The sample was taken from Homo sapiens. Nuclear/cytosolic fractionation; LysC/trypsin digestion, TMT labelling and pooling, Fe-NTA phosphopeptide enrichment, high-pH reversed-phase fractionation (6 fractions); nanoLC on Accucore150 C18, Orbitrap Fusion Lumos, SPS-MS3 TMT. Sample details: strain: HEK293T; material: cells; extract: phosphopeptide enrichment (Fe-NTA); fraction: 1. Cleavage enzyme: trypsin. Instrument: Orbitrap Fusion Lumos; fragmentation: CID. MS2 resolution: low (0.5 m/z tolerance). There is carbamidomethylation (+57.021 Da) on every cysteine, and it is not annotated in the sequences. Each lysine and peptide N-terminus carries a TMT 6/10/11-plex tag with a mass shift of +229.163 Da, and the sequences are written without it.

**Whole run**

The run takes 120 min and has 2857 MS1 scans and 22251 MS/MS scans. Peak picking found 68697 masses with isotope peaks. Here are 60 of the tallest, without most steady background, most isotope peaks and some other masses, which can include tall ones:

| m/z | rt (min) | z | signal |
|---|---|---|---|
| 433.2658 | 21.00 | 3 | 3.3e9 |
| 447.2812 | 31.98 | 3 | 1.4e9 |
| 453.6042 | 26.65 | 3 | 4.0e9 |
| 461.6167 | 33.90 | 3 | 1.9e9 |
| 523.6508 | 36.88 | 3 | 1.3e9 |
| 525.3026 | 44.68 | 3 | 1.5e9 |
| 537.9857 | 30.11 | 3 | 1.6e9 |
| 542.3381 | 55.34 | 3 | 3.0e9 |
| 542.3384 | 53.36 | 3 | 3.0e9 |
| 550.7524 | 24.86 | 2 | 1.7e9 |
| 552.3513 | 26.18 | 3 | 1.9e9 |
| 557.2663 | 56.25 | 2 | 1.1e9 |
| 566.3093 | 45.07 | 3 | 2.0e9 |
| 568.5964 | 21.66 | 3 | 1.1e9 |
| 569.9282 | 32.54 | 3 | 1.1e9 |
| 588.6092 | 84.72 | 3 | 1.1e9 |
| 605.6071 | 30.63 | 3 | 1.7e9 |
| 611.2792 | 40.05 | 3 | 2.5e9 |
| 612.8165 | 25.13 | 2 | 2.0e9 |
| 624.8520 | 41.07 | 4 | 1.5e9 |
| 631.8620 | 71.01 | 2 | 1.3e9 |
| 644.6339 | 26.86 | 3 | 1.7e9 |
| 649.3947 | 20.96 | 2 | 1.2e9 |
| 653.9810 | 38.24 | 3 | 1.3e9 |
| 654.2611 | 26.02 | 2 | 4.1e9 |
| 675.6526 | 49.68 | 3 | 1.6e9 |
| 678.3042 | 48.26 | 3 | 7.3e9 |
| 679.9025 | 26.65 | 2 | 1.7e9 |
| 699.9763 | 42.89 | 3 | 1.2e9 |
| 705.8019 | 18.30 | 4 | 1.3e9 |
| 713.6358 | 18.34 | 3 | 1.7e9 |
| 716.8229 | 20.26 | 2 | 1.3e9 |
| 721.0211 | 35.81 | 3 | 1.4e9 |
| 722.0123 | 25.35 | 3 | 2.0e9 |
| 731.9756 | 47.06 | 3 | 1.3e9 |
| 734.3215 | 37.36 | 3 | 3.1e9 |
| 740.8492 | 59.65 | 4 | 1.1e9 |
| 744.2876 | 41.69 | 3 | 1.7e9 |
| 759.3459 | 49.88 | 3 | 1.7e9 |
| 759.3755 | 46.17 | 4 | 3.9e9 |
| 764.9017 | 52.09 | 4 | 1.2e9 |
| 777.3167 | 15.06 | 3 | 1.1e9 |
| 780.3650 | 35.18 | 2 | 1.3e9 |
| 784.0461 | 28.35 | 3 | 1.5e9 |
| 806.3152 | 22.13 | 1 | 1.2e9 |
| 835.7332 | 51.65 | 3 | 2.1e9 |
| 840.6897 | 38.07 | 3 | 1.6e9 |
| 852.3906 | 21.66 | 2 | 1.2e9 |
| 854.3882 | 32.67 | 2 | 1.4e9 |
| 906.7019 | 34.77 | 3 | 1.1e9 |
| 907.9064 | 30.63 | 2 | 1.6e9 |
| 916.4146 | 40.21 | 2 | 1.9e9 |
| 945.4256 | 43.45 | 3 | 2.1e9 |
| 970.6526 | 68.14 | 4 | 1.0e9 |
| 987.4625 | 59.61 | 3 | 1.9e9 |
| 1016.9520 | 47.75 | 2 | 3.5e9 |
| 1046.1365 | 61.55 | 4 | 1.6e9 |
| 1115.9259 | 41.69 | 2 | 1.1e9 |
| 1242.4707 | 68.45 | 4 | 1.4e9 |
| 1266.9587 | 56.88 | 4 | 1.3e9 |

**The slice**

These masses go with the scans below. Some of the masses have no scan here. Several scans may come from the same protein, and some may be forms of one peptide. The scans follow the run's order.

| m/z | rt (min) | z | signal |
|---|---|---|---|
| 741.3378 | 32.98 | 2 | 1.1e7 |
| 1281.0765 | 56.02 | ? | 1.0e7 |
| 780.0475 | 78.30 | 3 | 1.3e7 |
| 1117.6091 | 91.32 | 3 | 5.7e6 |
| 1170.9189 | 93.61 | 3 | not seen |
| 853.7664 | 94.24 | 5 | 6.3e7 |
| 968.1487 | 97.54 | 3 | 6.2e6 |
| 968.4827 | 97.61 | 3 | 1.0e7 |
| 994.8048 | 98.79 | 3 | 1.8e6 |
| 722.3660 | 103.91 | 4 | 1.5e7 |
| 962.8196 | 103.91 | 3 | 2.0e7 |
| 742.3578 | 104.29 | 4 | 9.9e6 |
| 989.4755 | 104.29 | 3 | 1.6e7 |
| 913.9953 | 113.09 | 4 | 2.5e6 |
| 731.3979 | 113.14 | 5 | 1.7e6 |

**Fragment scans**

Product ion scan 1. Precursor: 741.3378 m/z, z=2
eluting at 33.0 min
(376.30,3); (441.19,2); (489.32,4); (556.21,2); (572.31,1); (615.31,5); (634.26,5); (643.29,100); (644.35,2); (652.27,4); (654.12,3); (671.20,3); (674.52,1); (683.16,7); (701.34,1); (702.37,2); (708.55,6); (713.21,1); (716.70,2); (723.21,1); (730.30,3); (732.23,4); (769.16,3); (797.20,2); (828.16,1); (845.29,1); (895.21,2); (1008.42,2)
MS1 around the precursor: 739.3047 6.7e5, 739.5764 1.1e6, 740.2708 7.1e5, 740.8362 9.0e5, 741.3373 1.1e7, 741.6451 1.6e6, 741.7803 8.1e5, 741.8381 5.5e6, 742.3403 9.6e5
Proposed peptide: AAS(+79.97)DDGS(+79.97)LK 0.99
Matched peaks: y1 (376.30) | y2 (489.32) | b4 (654.12) | b5 (769.16) | y4-H3PO4 (615.31) | y5-H3PO4 (730.30) | y6-H3PO4 (845.29) | b3-H3PO4 (441.19) | b4-H3PO4 (556.21) | b5-H3PO4 (671.20) | b7-H3PO4 (895.21) | b8-H3PO4 (1008.42) | p-H2O++ (732.23)

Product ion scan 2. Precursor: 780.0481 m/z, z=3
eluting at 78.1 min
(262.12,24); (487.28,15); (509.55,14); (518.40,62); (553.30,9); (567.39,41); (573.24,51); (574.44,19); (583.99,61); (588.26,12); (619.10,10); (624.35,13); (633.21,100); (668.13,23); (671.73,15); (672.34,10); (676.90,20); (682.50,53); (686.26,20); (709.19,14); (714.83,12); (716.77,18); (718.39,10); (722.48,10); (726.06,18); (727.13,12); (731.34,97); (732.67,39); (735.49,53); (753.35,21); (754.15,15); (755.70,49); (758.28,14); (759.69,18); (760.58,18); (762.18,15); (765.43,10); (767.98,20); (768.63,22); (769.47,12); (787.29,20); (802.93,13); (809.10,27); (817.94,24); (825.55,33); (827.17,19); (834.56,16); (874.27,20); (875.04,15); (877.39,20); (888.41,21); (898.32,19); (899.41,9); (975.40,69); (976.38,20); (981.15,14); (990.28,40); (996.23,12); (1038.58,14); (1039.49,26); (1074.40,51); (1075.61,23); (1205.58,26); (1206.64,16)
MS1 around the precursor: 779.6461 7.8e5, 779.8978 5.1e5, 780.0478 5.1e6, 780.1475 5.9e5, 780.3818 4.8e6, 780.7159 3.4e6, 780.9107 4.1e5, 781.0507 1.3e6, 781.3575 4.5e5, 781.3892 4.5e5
Proposed peptide: STS(+79.97)TPNVHMVSTTLPVDSR 0.30 / S(+79.97)TSTPNVHMVSTTLPVDSR 0.30 / STST(+79.97)PNVHMVSTTLPVDSR 0.20 / ST(+79.97)STPNVHMVSTTLPVDSR 0.15
Localization is not certain.
Matched peaks (first sequence): y2 (262.12) | y5 (573.24) | y7 (787.29) | y8 (888.41) | y9 (975.40) | y10 (1074.40) | y11 (1205.58) | y12++ (671.73) | y16++ (877.39) | b8++ (567.39) | b10++ (682.50) | b11++ (726.06) | b17++ (1039.49) | b3-H3PO4 (487.28) | b4-H3PO4 (588.26) | b8-H3PO4++ (518.40) | b9-H3PO4++ (583.99) | b11-H3PO4++ (676.90) | b11-H2O++ (716.77) | b14-H3PO4++ (834.56) | b17-H3PO4++ (990.28) | b9++ or b10-H3PO4++ (633.21) | b4 or y6 (686.26) | b13-H2O++ or y15-H2O++ (817.94) | y15++ or b13++ (827.17) | y9 iso1 (976.38) | y11 iso1 (1206.64)

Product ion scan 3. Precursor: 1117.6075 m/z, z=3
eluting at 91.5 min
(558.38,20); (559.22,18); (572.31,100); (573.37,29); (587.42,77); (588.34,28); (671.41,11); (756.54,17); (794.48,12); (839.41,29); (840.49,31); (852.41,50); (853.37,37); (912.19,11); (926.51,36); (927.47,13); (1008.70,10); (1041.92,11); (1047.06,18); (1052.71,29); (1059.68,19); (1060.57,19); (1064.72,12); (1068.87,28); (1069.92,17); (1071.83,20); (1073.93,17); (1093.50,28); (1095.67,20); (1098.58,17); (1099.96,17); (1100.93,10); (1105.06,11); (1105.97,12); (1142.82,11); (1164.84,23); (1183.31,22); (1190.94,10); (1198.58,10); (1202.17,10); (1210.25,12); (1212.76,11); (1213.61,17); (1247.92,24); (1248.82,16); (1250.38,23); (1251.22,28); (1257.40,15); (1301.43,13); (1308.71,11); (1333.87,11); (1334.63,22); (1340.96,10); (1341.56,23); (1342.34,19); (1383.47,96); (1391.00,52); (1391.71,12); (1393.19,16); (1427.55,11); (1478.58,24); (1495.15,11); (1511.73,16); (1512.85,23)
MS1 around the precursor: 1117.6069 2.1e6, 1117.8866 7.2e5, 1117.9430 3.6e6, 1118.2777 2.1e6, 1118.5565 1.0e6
Proposed peptide: KPPAPPS(+79.97)PVQSQSPSTNWSPAVPVK 0.60 / KPPAPPSPVQSQS(+79.97)PSTNWSPAVPVK 0.25
Localization is not certain.
Matched peaks (first sequence): y3 (572.31) | y4 (671.41) | y6 (839.41) | y7 (926.51) | y12 (1511.73) | y12++ (756.54) | y21++ (1250.38) | b1 (587.42) | b4 (852.41) | b7 (1213.61) | b7-H3PO4++ (558.38) | b9-H2O (1391.71) | y24-H3PO4++ or y23++ (1333.87) | b21++ or b22-H3PO4++ (1340.96) | y3 iso1 (573.37) | b1 iso1 (588.34) | y7 iso1 (927.47)

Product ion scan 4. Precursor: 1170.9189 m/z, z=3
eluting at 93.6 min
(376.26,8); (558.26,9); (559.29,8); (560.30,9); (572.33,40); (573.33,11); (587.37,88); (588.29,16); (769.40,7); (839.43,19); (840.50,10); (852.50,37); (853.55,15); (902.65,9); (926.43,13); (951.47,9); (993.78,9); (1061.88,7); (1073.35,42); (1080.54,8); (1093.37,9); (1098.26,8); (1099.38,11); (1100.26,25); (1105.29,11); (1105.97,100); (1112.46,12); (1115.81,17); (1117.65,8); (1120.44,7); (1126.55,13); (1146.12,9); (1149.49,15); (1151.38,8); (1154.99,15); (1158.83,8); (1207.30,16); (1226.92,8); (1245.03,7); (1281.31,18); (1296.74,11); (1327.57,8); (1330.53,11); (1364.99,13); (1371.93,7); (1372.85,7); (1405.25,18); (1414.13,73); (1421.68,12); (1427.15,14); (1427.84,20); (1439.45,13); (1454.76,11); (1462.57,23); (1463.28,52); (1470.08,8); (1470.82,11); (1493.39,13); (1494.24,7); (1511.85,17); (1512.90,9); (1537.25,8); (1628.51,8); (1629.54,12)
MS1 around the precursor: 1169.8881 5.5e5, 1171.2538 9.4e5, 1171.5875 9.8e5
Proposed peptide: KPPAPPS(+79.97)PVQS(+79.97)QS(+79.97)PSTNWSPAVPVK 0.90
Matched peaks: y1 (376.26) | y3 (572.33) | y6 (839.43) | y7 (926.43) | y8 (1112.46) | y12 (1511.85) | y18++ (1149.49) | y21++ (1330.53) | y23++ (1414.13) | y24++ (1462.57) | b1 (587.37) | b4 (852.50) | b10++ (769.40) | b22++ (1470.08) | y23-H2O++ (1405.25) | b7-H3PO4++ (558.26) | b13-H3PO4++ (951.47) | b17-H3PO4++ (1151.38) | b21-H3PO4++ (1371.93) | b22-H3PO4++ (1421.68) | y21-H3PO4++ or y20++ (1281.31) | y3 iso1 (573.33) | b1 iso1 (588.29) | y6 iso1 (840.50) | b4 iso1 (853.55) | y12 iso1 (1512.90)

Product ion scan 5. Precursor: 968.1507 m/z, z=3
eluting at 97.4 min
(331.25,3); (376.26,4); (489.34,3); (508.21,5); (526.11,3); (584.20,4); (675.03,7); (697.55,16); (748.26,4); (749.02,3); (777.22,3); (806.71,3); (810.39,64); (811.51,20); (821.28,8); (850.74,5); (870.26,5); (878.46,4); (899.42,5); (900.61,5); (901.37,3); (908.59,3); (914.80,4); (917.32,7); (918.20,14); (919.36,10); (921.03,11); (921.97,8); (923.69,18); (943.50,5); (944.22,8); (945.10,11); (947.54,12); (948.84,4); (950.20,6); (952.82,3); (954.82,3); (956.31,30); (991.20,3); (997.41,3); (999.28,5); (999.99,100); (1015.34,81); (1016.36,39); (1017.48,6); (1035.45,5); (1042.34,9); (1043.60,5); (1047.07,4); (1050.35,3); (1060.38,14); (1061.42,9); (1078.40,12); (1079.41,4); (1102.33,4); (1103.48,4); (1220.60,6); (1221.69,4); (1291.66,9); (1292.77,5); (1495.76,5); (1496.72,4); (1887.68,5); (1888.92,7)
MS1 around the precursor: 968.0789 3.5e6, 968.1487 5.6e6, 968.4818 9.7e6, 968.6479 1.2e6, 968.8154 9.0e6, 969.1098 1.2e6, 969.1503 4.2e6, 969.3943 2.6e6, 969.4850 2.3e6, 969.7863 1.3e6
Proposed peptide: TPGVLLPGAGGAAGFGM(+15.99)TSPPPPTS(+79.97)PSR 0.75 / TPGVLLPGAGGAAGFGM(+15.99)TSPPPPTSPS(+79.97)R 0.20
Localization is not certain.
Matched peaks (first sequence): y4 (526.11) | y7 (821.28) | y8 (918.20) | y9 (1015.34) | y10 (1102.33) | y15++ (806.71) | y22++ (1047.07) | b1 (331.25) | b4 (584.20) | b6 (810.39) | b9 (1035.45) | b12 (1220.60) | b13 (1291.66) | b14++ (675.03) | b15 (1495.76) | b15++ (748.26) | b19++ (944.22) | y9-H3PO4 (917.32) | y9-H2O (997.41) | y20-H3PO4++ (921.03) | b6 iso1 (811.51) | y8 iso1 (919.36) | y9 iso1 (1016.36) | b12 iso1 (1221.69) | b13 iso1 (1292.77) | b15 iso1 (1496.72)

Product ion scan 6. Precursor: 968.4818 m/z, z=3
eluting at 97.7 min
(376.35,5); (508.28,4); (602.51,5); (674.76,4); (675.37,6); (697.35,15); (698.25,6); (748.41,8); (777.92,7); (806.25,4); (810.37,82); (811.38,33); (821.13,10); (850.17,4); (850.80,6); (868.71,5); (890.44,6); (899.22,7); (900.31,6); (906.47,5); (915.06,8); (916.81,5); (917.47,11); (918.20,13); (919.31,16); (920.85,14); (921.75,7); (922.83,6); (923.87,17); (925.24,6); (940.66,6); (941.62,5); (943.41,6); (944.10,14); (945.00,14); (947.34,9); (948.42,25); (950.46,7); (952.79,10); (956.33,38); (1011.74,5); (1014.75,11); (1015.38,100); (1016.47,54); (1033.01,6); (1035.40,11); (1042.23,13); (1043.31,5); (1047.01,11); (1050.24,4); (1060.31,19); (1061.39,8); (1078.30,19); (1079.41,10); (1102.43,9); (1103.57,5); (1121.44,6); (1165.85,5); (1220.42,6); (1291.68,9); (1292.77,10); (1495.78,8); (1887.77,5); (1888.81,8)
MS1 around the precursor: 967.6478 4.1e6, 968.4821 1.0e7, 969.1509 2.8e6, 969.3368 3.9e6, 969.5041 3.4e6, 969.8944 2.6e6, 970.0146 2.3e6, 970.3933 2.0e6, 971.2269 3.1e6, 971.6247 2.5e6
Proposed peptide: TPGVLLPGAGGAAGFGM(+15.99)TSPPPPTS(+79.97)PSR picked at isotope +1 0.70 / TPGVLLPGAGGAAGFGM(+15.99)TSPPPPTSPS(+79.97)R picked at isotope +1 0.20 / TPGVLLPGAGGAAGFGM(+15.99)TSPPPPT(+79.97)SPSR picked at isotope +1 0.05
Localization is not certain.
Matched peaks (first sequence): y7 (821.13) | y8 (918.20) | y9 (1015.38) | y10 (1102.43) | y14++ (777.92) | y15++ (806.25) | y22++ (1047.01) | b5 (697.35) | b6 (810.37) | b9 (1035.40) | b12 (1220.42) | b13 (1291.68) | b14++ (674.76) | b15 (1495.78) | b15++ (748.41) | b17++ (850.17) | b19 (1887.77) | y9-H3PO4 (917.47) | y19-H2O++ (925.24) | y20-H3PO4++ (920.85) | b5 iso1 (698.25) | b6 iso1 (811.38) | y9 iso1 (1016.47) | b13 iso1 (1292.77)

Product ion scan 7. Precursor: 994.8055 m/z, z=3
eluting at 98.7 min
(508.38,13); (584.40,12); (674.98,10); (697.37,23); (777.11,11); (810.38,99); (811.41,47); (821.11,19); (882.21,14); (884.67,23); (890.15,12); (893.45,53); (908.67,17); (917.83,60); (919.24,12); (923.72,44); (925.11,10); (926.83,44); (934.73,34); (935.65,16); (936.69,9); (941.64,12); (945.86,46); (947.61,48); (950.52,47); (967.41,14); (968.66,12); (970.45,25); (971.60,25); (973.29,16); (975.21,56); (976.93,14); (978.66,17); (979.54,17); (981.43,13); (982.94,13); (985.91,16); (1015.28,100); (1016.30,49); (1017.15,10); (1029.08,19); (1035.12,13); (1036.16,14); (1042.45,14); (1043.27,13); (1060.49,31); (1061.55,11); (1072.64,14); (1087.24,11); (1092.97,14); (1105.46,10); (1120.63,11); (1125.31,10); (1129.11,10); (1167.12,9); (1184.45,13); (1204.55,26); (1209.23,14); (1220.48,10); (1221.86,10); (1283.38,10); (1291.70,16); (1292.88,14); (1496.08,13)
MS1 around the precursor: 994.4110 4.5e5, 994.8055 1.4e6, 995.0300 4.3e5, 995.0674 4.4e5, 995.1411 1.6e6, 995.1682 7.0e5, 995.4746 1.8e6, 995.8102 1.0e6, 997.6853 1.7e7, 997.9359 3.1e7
Proposed peptide: TPGVLLPGAGGAAGFGM(+15.99)TS(+79.97)PPPPTS(+79.97)PSR 0.50 / TPGVLLPGAGGAAGFGM(+15.99)TS(+79.97)PPPPTSPS(+79.97)R 0.15 / TPGVLLPGAGGAAGFGM(+15.99)T(+79.97)SPPPPTS(+79.97)PSR 0.10 / TPGVLLPGAGGAAGFGM(+15.99)TS(+79.97)PPPPT(+79.97)SPSR 0.05
Localization is not certain.
Matched peaks (first sequence): y7 (821.11) | y9 (1015.28) | y9++ (508.38) | y11 (1283.38) | y16++ (882.21) | y17++ (917.83) | y18++ (945.86) | y22++ (1087.24) | b4 (584.40) | b5 (697.37) | b6 (810.38) | b13 (1291.70) | b14++ (674.98) | b16++ (777.11) | b21-H2O++ (1072.64) | b6 iso1 (811.41) | y9 iso1 (1016.30) | b13 iso1 (1292.88)

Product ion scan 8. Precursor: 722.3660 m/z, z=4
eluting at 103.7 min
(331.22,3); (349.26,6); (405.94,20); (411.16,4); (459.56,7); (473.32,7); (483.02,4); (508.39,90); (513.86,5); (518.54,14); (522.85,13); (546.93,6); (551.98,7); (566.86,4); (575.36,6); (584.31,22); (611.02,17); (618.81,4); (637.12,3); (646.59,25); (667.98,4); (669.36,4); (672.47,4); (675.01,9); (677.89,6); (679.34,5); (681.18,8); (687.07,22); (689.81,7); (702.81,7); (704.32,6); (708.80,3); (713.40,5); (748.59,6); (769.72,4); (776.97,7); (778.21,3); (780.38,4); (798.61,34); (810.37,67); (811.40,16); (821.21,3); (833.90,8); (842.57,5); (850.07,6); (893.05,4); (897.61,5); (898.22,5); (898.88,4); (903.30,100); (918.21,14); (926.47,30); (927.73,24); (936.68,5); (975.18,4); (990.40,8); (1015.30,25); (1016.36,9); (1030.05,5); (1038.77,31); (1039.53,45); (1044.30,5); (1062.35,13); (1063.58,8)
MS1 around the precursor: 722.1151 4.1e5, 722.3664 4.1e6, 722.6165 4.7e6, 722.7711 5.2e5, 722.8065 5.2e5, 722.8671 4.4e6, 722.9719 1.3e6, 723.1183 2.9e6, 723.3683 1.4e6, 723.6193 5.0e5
Proposed peptide: TPGVLLPGAGGAAGFGMTSPPPPTS(+79.97)PSR 0.75 / TPGVLLPGAGGAAGFGMTSPPPPTSPS(+79.97)R 0.15 / TPGVLLPGAGGAAGFGMTSPPPPT(+79.97)SPSR 0.05
Localization is not certain.
Matched peaks (first sequence): y7 (821.21) | y8 (918.21) | y9 (1015.30) | y9++ (508.39) | y14++ (769.72) | y15++ (798.61) | y19++ (926.47) | y21++ (990.40) | y22++ (1038.77) | b1 (331.22) | b4 (584.31) | b6 (810.37) | b12++ (611.02) | b14++ (675.01) | b5-H2O (679.34) | b6 iso1 (811.40) | y9 iso1 (1016.36)

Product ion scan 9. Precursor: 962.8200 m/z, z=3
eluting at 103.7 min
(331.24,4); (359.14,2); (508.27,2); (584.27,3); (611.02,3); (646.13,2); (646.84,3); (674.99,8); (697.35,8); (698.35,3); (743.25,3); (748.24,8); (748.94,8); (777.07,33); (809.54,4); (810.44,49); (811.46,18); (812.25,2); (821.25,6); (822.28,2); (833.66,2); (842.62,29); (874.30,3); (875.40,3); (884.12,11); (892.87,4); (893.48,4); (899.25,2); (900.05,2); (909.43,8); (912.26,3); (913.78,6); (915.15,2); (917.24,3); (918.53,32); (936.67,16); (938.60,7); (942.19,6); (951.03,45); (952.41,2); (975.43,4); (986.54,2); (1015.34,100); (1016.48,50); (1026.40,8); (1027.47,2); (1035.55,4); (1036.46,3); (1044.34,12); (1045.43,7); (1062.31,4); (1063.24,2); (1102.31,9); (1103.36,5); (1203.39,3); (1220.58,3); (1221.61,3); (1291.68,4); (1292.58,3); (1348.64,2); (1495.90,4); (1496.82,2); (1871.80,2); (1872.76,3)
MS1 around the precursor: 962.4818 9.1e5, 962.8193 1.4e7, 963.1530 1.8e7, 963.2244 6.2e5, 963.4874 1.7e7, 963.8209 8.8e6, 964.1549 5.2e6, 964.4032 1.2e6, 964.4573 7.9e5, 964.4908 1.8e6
Proposed peptide: TPGVLLPGAGGAAGFGMTSPPPPTS(+79.97)PSR 0.80 / TPGVLLPGAGGAAGFGMTSPPPPT(+79.97)SPSR 0.10 / TPGVLLPGAGGAAGFGMTSPPPPTSPS(+79.97)R 0.05
Localization is not certain.
Matched peaks (first sequence): y3 (359.14) | y7 (821.25) | y8 (918.53) | y9 (1015.34) | y10 (1102.31) | y11 (1203.39) | b1 (331.24) | b4 (584.27) | b5 (697.35) | b6 (810.44) | b9 (1035.55) | b12 (1220.58) | b13 (1291.68) | b14 (1348.64) | b14++ (674.99) | b15 (1495.90) | b15++ (748.24) | b16++ (777.07) | b17++ (842.62) | b18++ (892.87) | b19 (1871.80) | b19++ (936.67) | b18-H2O++ (884.12) | b5 iso1 (698.35) | b6 iso1 (811.46) | y7 iso1 (822.28) | y9 iso1 (1016.48) | b9 iso1 (1036.46) | y10 iso1 (1103.36) | b13 iso1 (1292.58) | b15 iso1 (1496.82) | b19 iso1 (1872.76)

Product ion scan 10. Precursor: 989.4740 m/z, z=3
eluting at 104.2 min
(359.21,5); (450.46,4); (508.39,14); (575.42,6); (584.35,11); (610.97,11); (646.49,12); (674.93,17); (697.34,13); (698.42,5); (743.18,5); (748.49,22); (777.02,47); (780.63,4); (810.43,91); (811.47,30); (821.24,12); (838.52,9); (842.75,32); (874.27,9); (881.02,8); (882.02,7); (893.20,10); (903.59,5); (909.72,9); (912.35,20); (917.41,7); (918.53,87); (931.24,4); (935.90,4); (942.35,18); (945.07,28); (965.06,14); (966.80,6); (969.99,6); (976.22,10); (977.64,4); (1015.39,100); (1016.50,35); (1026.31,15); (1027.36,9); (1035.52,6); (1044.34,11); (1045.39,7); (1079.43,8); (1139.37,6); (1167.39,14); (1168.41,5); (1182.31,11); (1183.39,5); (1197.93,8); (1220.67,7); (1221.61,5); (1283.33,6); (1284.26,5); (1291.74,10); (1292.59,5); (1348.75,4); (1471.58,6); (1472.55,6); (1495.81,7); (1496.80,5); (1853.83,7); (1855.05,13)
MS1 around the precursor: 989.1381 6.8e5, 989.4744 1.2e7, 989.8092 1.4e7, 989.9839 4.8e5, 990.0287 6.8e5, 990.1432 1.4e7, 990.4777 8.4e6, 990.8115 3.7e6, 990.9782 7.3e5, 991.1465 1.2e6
Proposed peptide: TPGVLLPGAGGAAGFGMTS(+79.97)PPPPTS(+79.97)PSR 0.80 / TPGVLLPGAGGAAGFGMTS(+79.97)PPPPT(+79.97)SPSR 0.10 / TPGVLLPGAGGAAGFGMTS(+79.97)PPPPTSPS(+79.97)R 0.05
Localization is not certain.
Matched peaks (first sequence): y3 (359.21) | y7 (821.24) | y8 (918.53) | y9 (1015.39) | y9++ (508.39) | y10 (1182.31) | y11 (1283.33) | y13 (1471.58) | y15++ (838.52) | y16++ (874.27) | y17++ (909.72) | y22++ (1079.43) | b4 (584.35) | b5 (697.34) | b6 (810.43) | b9 (1035.52) | b12 (1220.67) | b12++ (610.97) | b13 (1291.74) | b13++ (646.49) | b14 (1348.75) | b14++ (674.93) | b15 (1495.81) | b15++ (748.49) | b16++ (777.02) | b17++ (842.75) | b18++ (893.20) | b19-H3PO4 (1853.83) | b20-H3PO4++ or b19++ (976.22) | b5 iso1 (698.42) | b6 iso1 (811.47) | y9 iso1 (1016.50) | y10 iso1 (1183.39) | b12 iso1 (1221.61) | y11 iso1 (1284.26) | b13 iso1 (1292.59) | y13 iso1 (1472.55) | b15 iso1 (1496.80)

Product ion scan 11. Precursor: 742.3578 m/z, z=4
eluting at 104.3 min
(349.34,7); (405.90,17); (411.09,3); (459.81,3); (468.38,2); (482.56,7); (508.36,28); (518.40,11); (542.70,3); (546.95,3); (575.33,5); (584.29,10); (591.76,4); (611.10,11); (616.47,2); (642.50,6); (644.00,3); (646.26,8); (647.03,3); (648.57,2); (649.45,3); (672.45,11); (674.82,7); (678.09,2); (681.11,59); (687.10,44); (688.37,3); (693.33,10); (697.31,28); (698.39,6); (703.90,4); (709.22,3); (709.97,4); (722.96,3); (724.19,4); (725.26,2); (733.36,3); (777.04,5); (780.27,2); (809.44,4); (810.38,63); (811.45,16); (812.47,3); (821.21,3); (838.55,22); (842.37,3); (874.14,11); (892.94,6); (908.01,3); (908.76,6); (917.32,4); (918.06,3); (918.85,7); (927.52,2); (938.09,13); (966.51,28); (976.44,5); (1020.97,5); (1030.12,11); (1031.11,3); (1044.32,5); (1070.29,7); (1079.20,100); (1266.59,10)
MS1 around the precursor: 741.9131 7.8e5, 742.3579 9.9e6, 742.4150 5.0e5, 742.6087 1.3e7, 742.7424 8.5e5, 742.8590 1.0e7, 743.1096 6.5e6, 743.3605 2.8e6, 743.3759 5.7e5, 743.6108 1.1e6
Proposed peptide: TPGVLLPGAGGAAGFGMTS(+79.97)PPPPTS(+79.97)PSR 0.70 / TPGVLLPGAGGAAGFGMTS(+79.97)PPPPTSPS(+79.97)R 0.20 / TPGVLLPGAGGAAGFGMTS(+79.97)PPPPT(+79.97)SPSR 0.05
Localization is not certain.
Matched peaks (first sequence): y6 (724.19) | y7 (821.21) | y9++ (508.36) | y15++ (838.55) | y16++ (874.14) | y18++ (938.09) | y19++ (966.51) | y22++ (1079.20) | b4 (584.29) | b5 (697.31) | b6 (810.38) | b6++ (405.90) | b9++ (518.40) | b12++ (611.10) | b14++ (674.82) | b16++ (777.04) | b17++ (842.37) | b18++ (892.94) | y10-H3PO4++ (542.70) | y13-H3PO4++ (687.10) | b19-H3PO4++ (927.52) | y22-H3PO4++ or y21++ (1030.12) | b5 iso1 (698.39) | y6 iso1 (725.26) | b6 iso1 (811.45)

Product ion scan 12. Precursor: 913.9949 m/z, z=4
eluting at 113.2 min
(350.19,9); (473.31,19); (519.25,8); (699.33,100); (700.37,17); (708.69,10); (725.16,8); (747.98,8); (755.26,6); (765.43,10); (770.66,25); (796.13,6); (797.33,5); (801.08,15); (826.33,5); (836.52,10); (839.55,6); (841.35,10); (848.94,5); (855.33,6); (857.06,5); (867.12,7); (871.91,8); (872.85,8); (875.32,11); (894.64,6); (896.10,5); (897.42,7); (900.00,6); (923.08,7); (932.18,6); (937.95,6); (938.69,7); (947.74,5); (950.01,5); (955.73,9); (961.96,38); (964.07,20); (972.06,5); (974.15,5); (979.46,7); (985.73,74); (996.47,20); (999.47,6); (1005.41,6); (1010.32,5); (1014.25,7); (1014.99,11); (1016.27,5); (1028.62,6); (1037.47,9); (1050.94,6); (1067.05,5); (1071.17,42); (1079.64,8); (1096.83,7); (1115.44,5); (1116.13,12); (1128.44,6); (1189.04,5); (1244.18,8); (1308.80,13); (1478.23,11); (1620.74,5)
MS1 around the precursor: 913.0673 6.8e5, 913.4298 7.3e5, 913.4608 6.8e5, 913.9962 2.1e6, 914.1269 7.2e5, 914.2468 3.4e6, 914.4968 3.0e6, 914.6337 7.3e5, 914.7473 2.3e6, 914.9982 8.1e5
Proposed peptide: AVAAAAAAAVT(+79.97)PAAIAAATTTLAQEEPVAAPEPK 0.90
Matched peaks: y2 (473.31) | y4 (699.33) | y4++ (350.19) | y6 (841.35) | y8 (1037.47) | y8++ (519.25) | y12++ (747.98) | b7 (755.26) | b8 (826.33) | b9 (897.42) | b10 (996.47) | b15++ (765.43) | b16++ (801.08) | b17++ (836.52) | b18++ (871.91) | b23++ (1115.44) | b25++ (1244.18) | b26++ (1308.80) | b30++ (1478.23) | b11-H3PO4 (1079.64) | b20-H2O++ (964.07) | b22-H2O++ (1071.17) | b21-H2O++ or b21-NH3++ (1014.99) | y4 iso1 (700.37)

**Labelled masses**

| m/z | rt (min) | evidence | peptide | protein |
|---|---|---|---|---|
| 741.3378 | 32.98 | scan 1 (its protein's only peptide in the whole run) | AAS(+79.97)DDGS(+79.97)LK | MYO18A (rests on one peptide) |
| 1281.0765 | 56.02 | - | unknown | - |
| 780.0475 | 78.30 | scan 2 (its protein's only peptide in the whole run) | STS(+79.97)TPNVHMVSTTLPVDSR (site uncertain) | RAF1 (rests on one peptide) |
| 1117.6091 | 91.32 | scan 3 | KPPAPPS(+79.97)PVQSQSPSTNWSPAVPVK (site uncertain) | SRRM1 |
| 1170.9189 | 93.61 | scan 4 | KPPAPPS(+79.97)PVQS(+79.97)QS(+79.97)PSTNWSPAVPVK | SRRM1 |
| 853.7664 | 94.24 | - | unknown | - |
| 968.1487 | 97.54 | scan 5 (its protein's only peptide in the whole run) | TPGVLLPGAGGAAGFGM(+15.99)TSPPPPTS(+79.97)PSR (site uncertain) | EP400P1 (or a close relative) (rests on one peptide) |
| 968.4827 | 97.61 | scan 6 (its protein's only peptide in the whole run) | TPGVLLPGAGGAAGFGM(+15.99)TSPPPPTS(+79.97)PSR picked at isotope +1 (site uncertain) | EP400P1 (or a close relative) (rests on one peptide) |
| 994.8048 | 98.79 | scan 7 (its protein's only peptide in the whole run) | TPGVLLPGAGGAAGFGM(+15.99)TS(+79.97)PPPPTS(+79.97)PSR (site uncertain) | EP400P1 (or a close relative) (rests on one peptide) |
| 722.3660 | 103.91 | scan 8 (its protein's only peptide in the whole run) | TPGVLLPGAGGAAGFGMTSPPPPTS(+79.97)PSR (site uncertain) | EP400P1 (or a close relative) (rests on one peptide) |
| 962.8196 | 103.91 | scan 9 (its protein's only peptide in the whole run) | TPGVLLPGAGGAAGFGMTSPPPPTS(+79.97)PSR (site uncertain) | EP400P1 (or a close relative) (rests on one peptide) |
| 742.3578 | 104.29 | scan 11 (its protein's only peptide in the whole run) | TPGVLLPGAGGAAGFGMTS(+79.97)PPPPTS(+79.97)PSR (site uncertain) | EP400P1 (or a close relative) (rests on one peptide) |
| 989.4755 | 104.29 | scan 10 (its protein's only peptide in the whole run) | TPGVLLPGAGGAAGFGMTS(+79.97)PPPPTS(+79.97)PSR (site uncertain) | EP400P1 (or a close relative) (rests on one peptide) |
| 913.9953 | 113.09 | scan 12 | AVAAAAAAAVT(+79.97)PAAIAAATTTLAQEEPVAAPEPK | SRRM1 |
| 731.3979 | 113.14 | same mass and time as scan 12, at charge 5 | AVAAAAAAAVT(+79.97)PAAIAAATTTLAQEEPVAAPEPK | SRRM1 |

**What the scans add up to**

- Scans 3, 4 and 12: 2 peptides of Serine/arginine repetitive matrix protein 1 (SRRM1, Q8IYB3). These scans cover residues 763-787 and 836-869 of its 904 residues.